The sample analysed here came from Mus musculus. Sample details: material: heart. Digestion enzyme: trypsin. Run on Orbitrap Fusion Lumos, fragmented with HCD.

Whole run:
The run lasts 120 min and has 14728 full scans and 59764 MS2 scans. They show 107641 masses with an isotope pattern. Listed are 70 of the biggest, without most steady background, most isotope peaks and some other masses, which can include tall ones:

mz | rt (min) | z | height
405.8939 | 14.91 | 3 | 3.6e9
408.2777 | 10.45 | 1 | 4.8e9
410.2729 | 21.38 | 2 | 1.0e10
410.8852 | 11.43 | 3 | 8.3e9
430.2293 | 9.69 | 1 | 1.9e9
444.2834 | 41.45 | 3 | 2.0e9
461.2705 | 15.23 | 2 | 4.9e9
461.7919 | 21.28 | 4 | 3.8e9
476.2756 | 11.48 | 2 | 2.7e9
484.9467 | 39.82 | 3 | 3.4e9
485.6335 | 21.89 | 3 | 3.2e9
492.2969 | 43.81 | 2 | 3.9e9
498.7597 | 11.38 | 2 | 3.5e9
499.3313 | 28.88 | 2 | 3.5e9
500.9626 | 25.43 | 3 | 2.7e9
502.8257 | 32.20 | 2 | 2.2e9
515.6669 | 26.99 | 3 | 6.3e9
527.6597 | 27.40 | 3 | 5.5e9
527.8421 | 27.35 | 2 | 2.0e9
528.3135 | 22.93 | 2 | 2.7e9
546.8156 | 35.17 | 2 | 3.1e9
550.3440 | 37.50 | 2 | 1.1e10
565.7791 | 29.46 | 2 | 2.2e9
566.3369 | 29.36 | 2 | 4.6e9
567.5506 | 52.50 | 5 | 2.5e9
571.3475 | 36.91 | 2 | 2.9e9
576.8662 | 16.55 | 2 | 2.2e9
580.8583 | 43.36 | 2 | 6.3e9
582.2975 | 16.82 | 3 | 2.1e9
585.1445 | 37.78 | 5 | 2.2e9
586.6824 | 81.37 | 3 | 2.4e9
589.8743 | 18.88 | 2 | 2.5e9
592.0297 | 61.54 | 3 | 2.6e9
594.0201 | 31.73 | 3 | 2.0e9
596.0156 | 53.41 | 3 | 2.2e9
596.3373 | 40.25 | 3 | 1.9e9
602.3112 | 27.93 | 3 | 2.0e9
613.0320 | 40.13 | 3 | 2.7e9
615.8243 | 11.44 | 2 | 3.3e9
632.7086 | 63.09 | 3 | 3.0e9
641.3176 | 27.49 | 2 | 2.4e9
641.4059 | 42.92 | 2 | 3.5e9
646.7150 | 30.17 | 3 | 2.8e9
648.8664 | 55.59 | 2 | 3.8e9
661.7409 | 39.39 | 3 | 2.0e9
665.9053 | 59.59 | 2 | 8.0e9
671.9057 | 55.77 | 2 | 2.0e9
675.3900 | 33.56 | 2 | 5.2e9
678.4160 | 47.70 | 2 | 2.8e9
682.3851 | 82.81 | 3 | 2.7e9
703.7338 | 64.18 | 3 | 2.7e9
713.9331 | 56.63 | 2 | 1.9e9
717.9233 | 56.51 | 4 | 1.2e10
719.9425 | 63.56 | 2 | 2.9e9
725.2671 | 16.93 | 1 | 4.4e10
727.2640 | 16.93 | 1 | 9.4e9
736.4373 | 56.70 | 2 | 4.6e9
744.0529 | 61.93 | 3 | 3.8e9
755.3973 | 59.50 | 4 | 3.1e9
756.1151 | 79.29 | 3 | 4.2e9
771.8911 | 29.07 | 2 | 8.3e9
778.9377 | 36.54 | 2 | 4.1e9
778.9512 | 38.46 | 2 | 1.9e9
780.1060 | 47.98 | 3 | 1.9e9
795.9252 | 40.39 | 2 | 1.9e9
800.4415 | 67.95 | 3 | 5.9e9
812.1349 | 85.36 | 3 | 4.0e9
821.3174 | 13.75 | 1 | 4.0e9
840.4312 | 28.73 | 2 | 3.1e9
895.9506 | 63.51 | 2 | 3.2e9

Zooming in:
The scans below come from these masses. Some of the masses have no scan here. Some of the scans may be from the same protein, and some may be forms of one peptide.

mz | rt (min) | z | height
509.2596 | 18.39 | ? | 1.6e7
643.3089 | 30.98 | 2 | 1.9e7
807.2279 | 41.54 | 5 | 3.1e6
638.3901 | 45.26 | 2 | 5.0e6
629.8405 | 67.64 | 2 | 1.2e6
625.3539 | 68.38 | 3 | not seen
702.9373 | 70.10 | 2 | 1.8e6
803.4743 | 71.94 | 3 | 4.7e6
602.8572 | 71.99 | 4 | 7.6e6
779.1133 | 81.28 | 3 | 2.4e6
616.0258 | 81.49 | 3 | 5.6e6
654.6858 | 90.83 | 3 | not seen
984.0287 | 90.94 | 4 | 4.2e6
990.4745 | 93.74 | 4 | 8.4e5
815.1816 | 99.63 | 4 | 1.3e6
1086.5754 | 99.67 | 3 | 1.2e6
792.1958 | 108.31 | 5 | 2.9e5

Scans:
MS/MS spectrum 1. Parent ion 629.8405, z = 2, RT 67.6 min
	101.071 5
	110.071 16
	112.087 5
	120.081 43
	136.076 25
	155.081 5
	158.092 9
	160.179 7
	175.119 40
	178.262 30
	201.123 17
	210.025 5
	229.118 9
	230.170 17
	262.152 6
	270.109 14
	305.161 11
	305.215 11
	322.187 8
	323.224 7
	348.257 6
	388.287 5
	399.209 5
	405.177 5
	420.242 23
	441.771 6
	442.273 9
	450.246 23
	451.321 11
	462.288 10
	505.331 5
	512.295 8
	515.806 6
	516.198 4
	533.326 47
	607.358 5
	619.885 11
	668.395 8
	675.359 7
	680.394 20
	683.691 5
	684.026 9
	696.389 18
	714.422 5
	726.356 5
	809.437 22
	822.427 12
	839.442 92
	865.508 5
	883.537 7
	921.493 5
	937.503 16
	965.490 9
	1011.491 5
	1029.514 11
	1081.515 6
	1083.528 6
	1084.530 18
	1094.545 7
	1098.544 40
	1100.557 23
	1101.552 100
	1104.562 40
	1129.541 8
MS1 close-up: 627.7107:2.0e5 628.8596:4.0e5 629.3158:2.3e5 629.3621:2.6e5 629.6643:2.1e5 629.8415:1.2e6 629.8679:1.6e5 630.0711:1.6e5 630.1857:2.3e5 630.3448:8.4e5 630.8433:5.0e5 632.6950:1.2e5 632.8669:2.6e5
Identified fragments:
y1	175.119
y2	322.187
y3	450.246
y5	726.356
y6	839.442
b1	420.242
b2	533.326
b3	680.394
b4	809.437
b5	937.503
y1-NH3	158.092
y2-NH3	305.161
a2	505.331
internal FEQ	405.177
immonium Q	101.071
immonium R-NH3	112.087
immonium F	120.081
whole tag	305.215
Peptide: [TMTpro]-DLFEQFR (confident)
Protein: Dymeclin (Dym, Q8CHY3)

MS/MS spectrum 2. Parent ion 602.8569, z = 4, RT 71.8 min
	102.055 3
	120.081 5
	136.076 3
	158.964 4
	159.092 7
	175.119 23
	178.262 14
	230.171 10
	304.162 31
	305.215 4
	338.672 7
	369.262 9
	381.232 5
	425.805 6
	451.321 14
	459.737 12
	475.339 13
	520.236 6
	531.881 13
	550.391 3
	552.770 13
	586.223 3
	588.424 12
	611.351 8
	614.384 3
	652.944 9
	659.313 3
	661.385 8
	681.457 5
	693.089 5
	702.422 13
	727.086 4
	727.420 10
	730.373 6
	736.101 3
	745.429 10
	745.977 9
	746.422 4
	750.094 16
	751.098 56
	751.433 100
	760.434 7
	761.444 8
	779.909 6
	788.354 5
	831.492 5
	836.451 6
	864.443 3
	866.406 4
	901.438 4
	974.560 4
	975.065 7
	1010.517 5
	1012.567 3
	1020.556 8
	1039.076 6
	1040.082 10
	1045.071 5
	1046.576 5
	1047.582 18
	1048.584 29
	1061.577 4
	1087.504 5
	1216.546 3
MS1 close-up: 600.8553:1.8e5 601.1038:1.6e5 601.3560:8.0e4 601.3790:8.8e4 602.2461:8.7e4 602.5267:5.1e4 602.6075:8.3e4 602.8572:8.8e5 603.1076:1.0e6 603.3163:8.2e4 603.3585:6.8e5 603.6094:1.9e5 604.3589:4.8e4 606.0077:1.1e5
Identified fragments:
y1	175.119
y2	304.162
y4	520.236
y5(2+)	338.672
y7(2+)	459.737
y9(2+)	552.770
y12(2+)	730.373
y13(2+)	779.909
y14(2+)	836.451
b1(2+)	369.262
b2(2+)	425.805
b3(2+)	475.339
b4(2+)	531.881
b5(2+)	588.424
b6(2+)	652.944
b7(2+)	681.457
b8(2+)	745.977
b13(3+)	702.422
b14(3+)	745.429
y5-NH3	659.313
y6-NH3	788.354
y7-NH3	901.438
y9-NH3	1087.504
y10-NH3	1216.546
immonium E	102.055
whole tag	305.215
Peptide: [TMTpro]-K[TMTpro]LVILEGELERSEER (confident)
Protein: Tropomyosin beta chain (Tpm2, P58774)

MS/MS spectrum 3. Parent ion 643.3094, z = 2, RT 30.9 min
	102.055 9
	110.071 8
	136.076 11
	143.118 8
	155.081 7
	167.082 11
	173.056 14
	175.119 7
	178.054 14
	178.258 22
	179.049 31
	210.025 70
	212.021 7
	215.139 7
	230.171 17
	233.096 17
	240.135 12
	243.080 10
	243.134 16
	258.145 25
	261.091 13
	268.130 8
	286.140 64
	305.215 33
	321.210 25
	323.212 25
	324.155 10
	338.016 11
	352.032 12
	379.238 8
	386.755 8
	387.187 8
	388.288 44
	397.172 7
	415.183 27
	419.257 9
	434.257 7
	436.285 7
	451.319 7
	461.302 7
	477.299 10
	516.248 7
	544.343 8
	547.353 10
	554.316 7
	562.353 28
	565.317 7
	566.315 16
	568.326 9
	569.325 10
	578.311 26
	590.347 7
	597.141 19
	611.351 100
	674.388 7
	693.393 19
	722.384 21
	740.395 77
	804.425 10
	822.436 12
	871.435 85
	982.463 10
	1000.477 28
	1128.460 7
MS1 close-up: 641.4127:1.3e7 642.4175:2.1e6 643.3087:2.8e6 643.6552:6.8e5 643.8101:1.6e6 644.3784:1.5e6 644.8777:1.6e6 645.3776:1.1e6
Identified fragments:
y1	179.049
y2	611.351
y3	740.395
y4	871.435
y5	1000.477
b2	173.056
b3	286.140
b4	415.183
y3-H2O	722.384
y5-H2O	982.463
b3-H2O	268.130
b4-H2O	397.172
a3	258.145
a4	387.187
internal LE-CO	215.139
internal EM-CO	233.096
internal EM-H2O	243.080
internal LE	243.134
internal EM	261.091
internal EK[TMTpro]-H2O	544.343
internal EK[TMTpro]	562.353
internal MEK[TMTpro]	693.393
internal EMEK[TMTpro]	822.436
immonium E	102.055
whole tag	305.215
Peptide: DGLEMEK[TMTpro]C[Carbamidomethyl] (confident)
Protein: Translationally-controlled tumor protein (Tpt1, P63028)

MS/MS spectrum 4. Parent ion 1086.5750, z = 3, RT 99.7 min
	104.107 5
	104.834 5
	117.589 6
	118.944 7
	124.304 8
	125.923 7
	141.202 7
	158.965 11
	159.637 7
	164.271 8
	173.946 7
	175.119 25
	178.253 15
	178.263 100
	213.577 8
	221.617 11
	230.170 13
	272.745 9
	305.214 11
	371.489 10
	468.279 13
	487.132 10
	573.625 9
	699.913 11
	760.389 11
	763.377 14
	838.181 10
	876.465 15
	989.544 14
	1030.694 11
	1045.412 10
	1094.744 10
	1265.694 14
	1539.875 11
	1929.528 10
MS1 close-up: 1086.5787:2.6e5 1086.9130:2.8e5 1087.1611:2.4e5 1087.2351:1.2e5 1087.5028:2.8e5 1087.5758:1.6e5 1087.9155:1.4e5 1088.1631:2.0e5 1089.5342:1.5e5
Identified fragments:
y1	175.119
y6	763.377
y7	876.465
y8	989.544
y10	1265.694
b1	468.279
b3	760.389
whole tag	305.214
Peptide: [TMTpro]-YYENQQSDLDK[TMTpro]YIILMTLQDR (fairly confident)
Protein: NADP-dependent malic enzyme, mitochondrial (Me3, Q8BMF3)

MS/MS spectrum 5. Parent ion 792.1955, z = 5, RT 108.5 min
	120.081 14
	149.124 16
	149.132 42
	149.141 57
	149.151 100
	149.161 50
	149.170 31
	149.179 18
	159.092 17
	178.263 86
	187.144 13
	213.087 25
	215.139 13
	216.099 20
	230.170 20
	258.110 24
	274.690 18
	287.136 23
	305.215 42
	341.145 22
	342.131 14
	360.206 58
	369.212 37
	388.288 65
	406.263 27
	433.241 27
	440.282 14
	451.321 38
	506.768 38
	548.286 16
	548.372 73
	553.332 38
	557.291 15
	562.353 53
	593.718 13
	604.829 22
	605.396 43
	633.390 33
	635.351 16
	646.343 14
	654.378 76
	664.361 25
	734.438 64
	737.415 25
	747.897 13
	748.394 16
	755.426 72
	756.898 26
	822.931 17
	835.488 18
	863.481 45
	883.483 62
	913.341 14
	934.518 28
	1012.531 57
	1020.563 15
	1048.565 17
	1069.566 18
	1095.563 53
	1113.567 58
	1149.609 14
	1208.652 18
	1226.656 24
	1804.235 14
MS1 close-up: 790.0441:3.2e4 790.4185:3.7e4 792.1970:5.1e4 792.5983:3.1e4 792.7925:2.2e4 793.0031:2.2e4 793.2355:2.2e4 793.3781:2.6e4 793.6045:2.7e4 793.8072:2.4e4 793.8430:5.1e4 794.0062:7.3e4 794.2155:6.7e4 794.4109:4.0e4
Identified fragments: no assignments
Peptide: no confident match

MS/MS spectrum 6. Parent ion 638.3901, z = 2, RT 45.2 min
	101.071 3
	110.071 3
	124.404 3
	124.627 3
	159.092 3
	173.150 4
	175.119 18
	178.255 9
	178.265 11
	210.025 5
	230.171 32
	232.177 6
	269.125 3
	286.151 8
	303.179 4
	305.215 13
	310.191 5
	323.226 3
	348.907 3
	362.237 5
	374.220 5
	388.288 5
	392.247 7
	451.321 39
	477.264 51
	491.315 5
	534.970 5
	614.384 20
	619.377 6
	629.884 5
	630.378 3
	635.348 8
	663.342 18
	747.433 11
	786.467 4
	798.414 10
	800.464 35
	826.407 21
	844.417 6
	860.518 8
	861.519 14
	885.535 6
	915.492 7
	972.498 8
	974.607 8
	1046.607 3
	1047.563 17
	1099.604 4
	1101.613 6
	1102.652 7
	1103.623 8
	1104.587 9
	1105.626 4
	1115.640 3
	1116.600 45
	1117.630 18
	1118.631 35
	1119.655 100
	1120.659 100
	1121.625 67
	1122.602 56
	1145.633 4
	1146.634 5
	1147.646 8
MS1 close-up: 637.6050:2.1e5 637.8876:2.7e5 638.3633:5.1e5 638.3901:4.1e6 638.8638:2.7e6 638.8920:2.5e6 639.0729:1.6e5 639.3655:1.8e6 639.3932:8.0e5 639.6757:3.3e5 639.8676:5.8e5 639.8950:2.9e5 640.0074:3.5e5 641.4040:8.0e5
Identified fragments:
y1	175.119
y2	303.179
b1	392.247
b2	491.315
b3	619.377
b4	747.433
b5	860.518
y2-NH3	286.151
immonium Q	101.071
whole tag	305.215
Peptide: [TMTpro]-SVQQLIQR (fairly confident)
Protein: Xaa-Pro aminopeptidase 3 (Xpnpep3, B7ZMP1)

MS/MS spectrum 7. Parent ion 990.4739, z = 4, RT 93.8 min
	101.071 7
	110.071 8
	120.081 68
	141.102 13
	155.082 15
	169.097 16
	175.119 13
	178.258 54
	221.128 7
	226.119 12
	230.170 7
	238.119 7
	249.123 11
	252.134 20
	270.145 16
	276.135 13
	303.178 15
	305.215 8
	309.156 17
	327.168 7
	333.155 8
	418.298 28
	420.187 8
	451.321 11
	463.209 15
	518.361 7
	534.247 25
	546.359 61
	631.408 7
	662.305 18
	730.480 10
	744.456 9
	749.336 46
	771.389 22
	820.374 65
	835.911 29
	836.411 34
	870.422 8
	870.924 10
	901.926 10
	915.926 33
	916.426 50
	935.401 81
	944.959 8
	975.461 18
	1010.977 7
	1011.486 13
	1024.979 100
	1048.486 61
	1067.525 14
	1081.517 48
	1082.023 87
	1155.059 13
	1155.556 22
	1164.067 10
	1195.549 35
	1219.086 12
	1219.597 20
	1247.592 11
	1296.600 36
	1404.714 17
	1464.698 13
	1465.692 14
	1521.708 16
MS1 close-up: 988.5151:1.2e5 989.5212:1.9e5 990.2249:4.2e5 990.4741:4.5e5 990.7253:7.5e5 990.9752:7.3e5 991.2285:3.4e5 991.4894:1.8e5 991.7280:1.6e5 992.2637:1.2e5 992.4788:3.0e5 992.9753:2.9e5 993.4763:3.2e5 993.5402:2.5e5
Identified fragments:
y1	175.119
y2	303.178
y3	463.209
y4	534.247
y5	662.305
y6	749.336
y7	820.374
y8	935.401
y9	1048.486
y10	1195.549
y11	1296.600
y13	1464.698
y14	1521.708
b1	418.298
b2	546.359
b4	744.456
b10	1404.714
b11(2+)	771.389
b12(2+)	835.911
b13(2+)	915.926
b15(2+)	1024.979
b16(2+)	1081.517
b17(2+)	1155.059
b18(2+)	1219.086
b19(2+)	1247.592
a2	518.361
internal PA-CO	141.102
internal GP	155.082
internal PA	169.097
internal TF-CO	221.128
internal QP	226.119
internal TF	249.123
internal PAT-H2O	252.134
internal PAT	270.145
internal FQ	276.135
internal QPT-H2O	309.156
internal QPT	327.168
internal FQG	333.155
immonium Q	101.071
immonium H	110.071
immonium F	120.081
whole tag	305.215
b12(2+) iso1	836.411
b13(2+) iso1	916.426
b16(2+) iso1	1082.023
b17(2+) iso1	1155.556
b18(2+) iso1	1219.597
y13 iso1	1465.692
Peptide: [TMTpro]-LQPTGSQC[Carbamidomethyl]VEHEC[Carbamidomethyl]FALFQGPATFLDASQAC[Carbamidomethyl]QR as its M+1 isotope (confident)
Protein: Thrombomodulin (Thbd, P15306)

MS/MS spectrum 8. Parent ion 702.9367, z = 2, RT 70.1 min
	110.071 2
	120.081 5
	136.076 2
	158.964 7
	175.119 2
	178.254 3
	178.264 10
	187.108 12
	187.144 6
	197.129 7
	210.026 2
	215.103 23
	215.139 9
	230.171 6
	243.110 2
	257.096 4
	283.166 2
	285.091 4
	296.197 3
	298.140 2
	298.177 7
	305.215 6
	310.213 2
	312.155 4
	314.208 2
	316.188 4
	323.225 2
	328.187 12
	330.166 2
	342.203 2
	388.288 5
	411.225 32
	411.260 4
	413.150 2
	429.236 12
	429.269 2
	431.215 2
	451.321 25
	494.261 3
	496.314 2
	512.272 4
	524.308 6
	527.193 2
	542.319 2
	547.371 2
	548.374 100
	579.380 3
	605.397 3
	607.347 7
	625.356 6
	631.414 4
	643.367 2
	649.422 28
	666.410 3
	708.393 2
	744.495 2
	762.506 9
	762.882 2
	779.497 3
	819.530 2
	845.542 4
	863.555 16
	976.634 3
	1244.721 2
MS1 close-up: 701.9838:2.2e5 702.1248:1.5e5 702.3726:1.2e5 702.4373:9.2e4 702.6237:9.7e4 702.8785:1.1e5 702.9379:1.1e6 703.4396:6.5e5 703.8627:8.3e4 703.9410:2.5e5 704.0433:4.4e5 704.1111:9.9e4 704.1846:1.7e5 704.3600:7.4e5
Identified fragments:
y1	451.321
y2	548.374
y3	649.422
y4	762.506
y5	863.555
y6	976.634
b2	215.103
b3	328.187
b4	429.236
b5	542.319
b6	643.367
y3-H2O	631.414
y4-H2O	744.495
y5-H2O	845.542
b4-H2O	411.225
b5-H2O	524.308
b6-H2O	625.356
a2	187.108
internal LT-CO	187.144
internal LT-H2O	197.129
internal LT	215.139
internal VLT-H2O	296.197
internal TIT-H2O	298.177
internal VLT	314.208
internal TIT	316.188
internal LTIT	429.269
whole tag	305.215
Peptide: DVLTITLTPK[TMTpro] (confident)
Protein: Ig gamma-1 chain C region, membrane-bound form (Ighg1, P01869)

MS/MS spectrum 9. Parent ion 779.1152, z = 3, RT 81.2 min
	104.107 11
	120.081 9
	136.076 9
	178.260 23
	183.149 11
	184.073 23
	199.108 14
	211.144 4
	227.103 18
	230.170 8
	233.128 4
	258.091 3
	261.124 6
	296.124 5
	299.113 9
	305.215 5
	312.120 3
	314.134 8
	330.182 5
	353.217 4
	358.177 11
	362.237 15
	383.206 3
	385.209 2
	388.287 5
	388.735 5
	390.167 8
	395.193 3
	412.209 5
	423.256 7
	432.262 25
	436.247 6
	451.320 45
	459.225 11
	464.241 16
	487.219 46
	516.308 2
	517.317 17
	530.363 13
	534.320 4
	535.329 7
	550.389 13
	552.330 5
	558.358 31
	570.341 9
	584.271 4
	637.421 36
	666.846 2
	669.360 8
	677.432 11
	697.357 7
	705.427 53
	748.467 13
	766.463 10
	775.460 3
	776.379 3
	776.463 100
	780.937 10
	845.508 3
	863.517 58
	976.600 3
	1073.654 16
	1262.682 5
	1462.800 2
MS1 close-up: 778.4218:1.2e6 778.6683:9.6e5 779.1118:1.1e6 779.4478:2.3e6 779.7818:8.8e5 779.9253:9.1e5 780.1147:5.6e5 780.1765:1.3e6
Identified fragments:
y1	451.320
y2	550.389
y3	637.421
y4	766.463
y5	863.517
y5(2+)	432.262
y6	976.600
y7	1073.654
y10	1462.800
b1	362.237
b3	558.358
b4	705.427
b5	776.463
b9	1262.682
y5-H2O	845.508
y5-H2O(2+)	423.256
a3	530.363
a4	677.432
a5	748.467
internal PL-CO	183.149
internal EP-CO	199.108
internal PL	211.144
internal EP	227.103
internal PY-CO	233.128
internal PY	261.124
internal PES-H2O	296.124
internal PES	314.134
internal PPY	358.177
internal PYE	390.167
internal PPYE	487.219
internal PPYEP	584.271
internal PPYEPL	697.357
immonium F	120.081
immonium Y	136.076
whole tag	305.215
Peptide: [TMTpro]-GPVFAPPYEPLPESVK[TMTpro] (confident)
Protein: DNA topoisomerase 1 (Top1, Q04750)

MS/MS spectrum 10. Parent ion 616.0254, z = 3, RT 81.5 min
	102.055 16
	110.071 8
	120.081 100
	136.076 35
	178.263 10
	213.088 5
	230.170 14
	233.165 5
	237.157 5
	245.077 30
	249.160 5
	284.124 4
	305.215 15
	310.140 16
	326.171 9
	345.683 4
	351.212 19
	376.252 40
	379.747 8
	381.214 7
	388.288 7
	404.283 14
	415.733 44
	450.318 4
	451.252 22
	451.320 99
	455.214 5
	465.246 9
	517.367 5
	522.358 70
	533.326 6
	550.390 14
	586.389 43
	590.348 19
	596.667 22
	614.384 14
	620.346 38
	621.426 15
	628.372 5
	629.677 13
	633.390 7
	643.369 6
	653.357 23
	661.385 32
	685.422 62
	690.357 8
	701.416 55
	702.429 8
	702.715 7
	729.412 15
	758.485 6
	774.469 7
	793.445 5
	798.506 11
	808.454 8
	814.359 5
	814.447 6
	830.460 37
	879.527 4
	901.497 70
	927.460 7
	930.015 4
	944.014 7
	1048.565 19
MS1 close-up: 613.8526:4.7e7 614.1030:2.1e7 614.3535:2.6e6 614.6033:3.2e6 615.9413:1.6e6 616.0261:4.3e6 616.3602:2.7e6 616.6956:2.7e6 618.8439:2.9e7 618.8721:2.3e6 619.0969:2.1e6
Identified fragments:
y1	451.320
y2	522.358
y3	685.422
y4	798.506
b1	376.252
b3	586.389
b4	701.416
b5	830.460
b6	901.497
b7	1048.565
internal DE	245.077
internal PID	326.171
internal PIDE	455.214
immonium E	102.055
immonium F	120.081
immonium Y	136.076
whole tag	305.215
Peptide: [TMTpro]-APIDEAFLYAK[TMTpro] (confident)
Protein: Xaa-Pro aminopeptidase 3 (Xpnpep3, B7ZMP1)

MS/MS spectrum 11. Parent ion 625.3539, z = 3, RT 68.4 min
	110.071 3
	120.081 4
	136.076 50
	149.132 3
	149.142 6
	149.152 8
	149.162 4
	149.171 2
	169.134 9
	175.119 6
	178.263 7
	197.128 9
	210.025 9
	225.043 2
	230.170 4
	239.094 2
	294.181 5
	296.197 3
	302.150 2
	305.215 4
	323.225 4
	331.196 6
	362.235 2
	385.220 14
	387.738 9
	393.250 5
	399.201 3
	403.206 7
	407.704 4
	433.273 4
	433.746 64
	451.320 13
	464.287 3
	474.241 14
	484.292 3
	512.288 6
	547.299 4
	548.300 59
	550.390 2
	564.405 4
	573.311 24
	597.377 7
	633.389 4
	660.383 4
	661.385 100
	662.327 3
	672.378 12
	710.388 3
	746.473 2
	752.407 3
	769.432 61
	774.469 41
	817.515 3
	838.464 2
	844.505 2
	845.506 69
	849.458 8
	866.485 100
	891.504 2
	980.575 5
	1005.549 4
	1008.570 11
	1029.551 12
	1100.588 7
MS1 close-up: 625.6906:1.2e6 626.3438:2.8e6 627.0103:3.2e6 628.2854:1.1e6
Identified fragments:
y1	175.119
y4	403.206
y5	474.241
y6	573.311
y7	672.378
y8	769.432
y8(2+)	385.220
y9	866.485
y9(2+)	433.746
y10	1029.551
y11	1100.588
b1	362.235
b2	433.273
b3	548.300
b4	661.385
b5	774.469
b6	845.506
b7	1008.570
y8-NH3	752.407
y9-NH3	849.458
a4	633.389
a5	746.473
a6	817.515
a7	980.575
internal PV-CO	169.134
internal PV	197.128
internal PPV	294.181
internal PVV	296.197
internal PPVV	393.250
internal PPVVA	464.287
immonium Y	136.076
whole tag	305.215
Peptide: [TMTpro]-GADILAYPPVVAGGNR (confident)
Protein: Xaa-Pro aminopeptidase 3 (Xpnpep3, B7ZMP1)

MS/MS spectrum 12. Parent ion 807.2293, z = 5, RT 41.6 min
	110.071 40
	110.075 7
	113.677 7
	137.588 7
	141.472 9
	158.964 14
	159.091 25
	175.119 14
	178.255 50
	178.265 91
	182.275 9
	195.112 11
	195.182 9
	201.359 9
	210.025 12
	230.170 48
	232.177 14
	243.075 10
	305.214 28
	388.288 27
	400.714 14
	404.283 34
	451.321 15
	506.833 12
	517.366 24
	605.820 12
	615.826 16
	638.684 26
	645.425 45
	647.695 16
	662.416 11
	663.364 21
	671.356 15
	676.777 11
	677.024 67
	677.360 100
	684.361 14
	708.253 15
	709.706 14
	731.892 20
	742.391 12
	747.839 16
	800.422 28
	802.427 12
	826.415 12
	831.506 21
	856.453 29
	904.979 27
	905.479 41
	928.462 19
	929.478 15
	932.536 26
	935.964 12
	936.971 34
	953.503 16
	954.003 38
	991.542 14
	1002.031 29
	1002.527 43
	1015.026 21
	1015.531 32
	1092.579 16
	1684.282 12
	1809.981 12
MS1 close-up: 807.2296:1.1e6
Identified fragments:
y1	451.321
y3(2+)	506.833
y9(2+)	856.453
y10(2+)	904.979
y11(2+)	953.503
y12(2+)	1002.031
b1	404.283
b2	517.366
b3	645.425
b4	831.506
b5	991.542
b6	1092.579
b10(3+)	638.684
b11(2+)	1015.026
b11(3+)	677.024
internal K[TMTpro]DD	663.364
internal HK[TMTpro]DD	800.422
immonium H	110.071
immonium W	159.091
whole tag	305.214
b11(3+) iso1	677.360
y10(2+) iso1	905.479
y11(2+) iso1	954.003
y12(2+) iso1	1002.527
b11(2+) iso1	1015.531
Peptide: [TMTpro]-VIQWC[Carbamidomethyl]THHK[TMTpro]DDPPPPEDDENK[TMTpro]EK[TMTpro] as its M+1 isotope (confident)
Protein: S-phase kinase-associated protein 1 (Skp1, Q9WTX5)

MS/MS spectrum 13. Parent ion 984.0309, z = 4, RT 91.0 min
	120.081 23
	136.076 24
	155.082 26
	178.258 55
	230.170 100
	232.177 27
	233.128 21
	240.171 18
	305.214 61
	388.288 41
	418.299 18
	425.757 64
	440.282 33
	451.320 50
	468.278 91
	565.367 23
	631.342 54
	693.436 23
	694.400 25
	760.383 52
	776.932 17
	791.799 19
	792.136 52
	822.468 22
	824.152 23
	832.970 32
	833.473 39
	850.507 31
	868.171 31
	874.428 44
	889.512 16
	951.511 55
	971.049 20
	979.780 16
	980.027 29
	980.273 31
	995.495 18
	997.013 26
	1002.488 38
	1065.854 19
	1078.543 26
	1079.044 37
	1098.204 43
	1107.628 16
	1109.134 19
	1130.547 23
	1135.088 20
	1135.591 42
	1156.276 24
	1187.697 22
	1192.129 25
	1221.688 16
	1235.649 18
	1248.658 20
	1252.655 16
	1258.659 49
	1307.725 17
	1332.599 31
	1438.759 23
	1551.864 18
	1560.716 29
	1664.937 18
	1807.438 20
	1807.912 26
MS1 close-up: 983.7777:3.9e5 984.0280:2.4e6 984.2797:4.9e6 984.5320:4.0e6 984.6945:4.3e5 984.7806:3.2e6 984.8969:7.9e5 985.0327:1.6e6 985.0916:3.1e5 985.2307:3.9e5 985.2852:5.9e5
Relative to scan 4, this peptide measures about 675.39 Da heavier. The peaks in common include that scan's b1 and b3. Shifted by that mass: that scan's y1 to 850.507 (y4 here), y6 to 1438.759 (y9 here), y8 to 1664.937 (y11 here).
Identified fragments:
y1	451.320
y3	694.400
y4	850.507
y4(2+)	425.757
y8	1307.725
y9	1438.759
y11	1664.937
y11(2+)	832.970
y12(2+)	889.512
y13(2+)	971.049
y14(3+)	791.799
b1	468.278
b2	631.342
b3	760.383
b4	874.428
b5	1002.488
b6	1130.547
b8	1332.599
b10	1560.716
b11(2+)	997.013
b12(2+)	1078.543
b13(2+)	1135.088
y4-NH3	833.473
a1	440.282
p-NH3(4+)	979.780
immonium Y	136.076
whole tag	305.214
y14(3+) iso1	792.136
p-NH3(4+) iso1	980.027
p-NH3(4+) iso2	980.273
b12(2+) iso1	1079.044
b13(2+) iso1	1135.591
Peptide: [TMTpro]-YYENQQSDLDK[TMTpro]YIILMTLQDRNEK[TMTpro] (confident)
Protein: NADP-dependent malic enzyme, mitochondrial (Me3, Q8BMF3)

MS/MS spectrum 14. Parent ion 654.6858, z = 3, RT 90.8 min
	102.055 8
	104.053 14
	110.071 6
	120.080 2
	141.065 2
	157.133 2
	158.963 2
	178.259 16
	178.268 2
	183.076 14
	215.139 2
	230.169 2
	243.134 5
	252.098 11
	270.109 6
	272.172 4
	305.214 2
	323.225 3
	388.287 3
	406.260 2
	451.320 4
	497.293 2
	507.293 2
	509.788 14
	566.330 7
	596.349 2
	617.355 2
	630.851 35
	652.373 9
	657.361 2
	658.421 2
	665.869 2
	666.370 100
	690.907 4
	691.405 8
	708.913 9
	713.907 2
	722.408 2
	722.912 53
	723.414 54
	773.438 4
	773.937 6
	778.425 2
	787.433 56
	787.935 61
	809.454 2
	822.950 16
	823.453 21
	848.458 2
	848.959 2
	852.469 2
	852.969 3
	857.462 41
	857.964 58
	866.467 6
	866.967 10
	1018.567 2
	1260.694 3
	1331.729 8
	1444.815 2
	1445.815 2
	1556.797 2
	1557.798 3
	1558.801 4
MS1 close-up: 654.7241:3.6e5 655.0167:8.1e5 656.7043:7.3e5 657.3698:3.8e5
Identified fragments:
y16	1556.797
b1	406.260
b9	1260.694
b10	1331.729
y1-H2O	102.055
whole tag	305.214
y16 iso1	1557.798
y16 iso2	1558.801
Peptide: [TMTpro]-TTPPSVYPLAPGSAAQT (tentative)
Protein: Ig gamma-1 chain C region, membrane-bound form (Ighg1, P01869), if the peptide is right

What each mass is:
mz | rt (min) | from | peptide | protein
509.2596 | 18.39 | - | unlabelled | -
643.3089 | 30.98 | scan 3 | DGLEMEK[TMTpro]C[Carbamidomethyl] | Tpt1
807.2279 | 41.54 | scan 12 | [TMTpro]-VIQWC[Carbamidomethyl]THHK[TMTpro]DDPPPPEDDENK[TMTpro]EK[TMTpro] as its M+1 isotope | Skp1
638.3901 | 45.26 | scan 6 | [TMTpro]-SVQQLIQR | Xpnpep3
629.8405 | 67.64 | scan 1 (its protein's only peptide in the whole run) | [TMTpro]-DLFEQFR | Dym (rests on one peptide)
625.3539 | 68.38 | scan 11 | [TMTpro]-GADILAYPPVVAGGNR | Xpnpep3
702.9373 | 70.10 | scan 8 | DVLTITLTPK[TMTpro] | Ighg1
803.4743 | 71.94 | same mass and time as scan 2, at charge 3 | [TMTpro]-K[TMTpro]LVILEGELERSEER | Tpm2
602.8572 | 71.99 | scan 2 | [TMTpro]-K[TMTpro]LVILEGELERSEER | Tpm2
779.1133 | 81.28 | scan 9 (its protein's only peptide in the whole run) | [TMTpro]-GPVFAPPYEPLPESVK[TMTpro] | Top1 (rests on one peptide)
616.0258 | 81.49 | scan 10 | [TMTpro]-APIDEAFLYAK[TMTpro] | Xpnpep3
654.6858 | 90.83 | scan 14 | [TMTpro]-TTPPSVYPLAPGSAAQT (uncertain) | Ighg1, if the peptide is right
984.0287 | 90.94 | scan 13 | [TMTpro]-YYENQQSDLDK[TMTpro]YIILMTLQDRNEK[TMTpro] | Me3
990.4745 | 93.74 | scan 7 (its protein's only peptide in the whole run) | [TMTpro]-LQPTGSQC[Carbamidomethyl]VEHEC[Carbamidomethyl]FALFQGPATFLDASQAC[Carbamidomethyl]QR as its M+1 isotope | Thbd (rests on one peptide)
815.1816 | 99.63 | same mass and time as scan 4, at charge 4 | [TMTpro]-YYENQQSDLDK[TMTpro]YIILMTLQDR | Me3
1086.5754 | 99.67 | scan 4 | [TMTpro]-YYENQQSDLDK[TMTpro]YIILMTLQDR | Me3
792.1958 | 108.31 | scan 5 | unlabelled | -

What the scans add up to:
- Scans 4 and 13: 2 peptides of NADP-dependent malic enzyme, mitochondrial (Me3, Q8BMF3). These scans cover residues 96-119 of its 604 residues.
- Scans 6, 10 and 11: 3 peptides of Xaa-Pro aminopeptidase 3 (Xpnpep3, B7ZMP1). These scans cover residues 235-242, 275-285 and 294-309 of its 506 residues.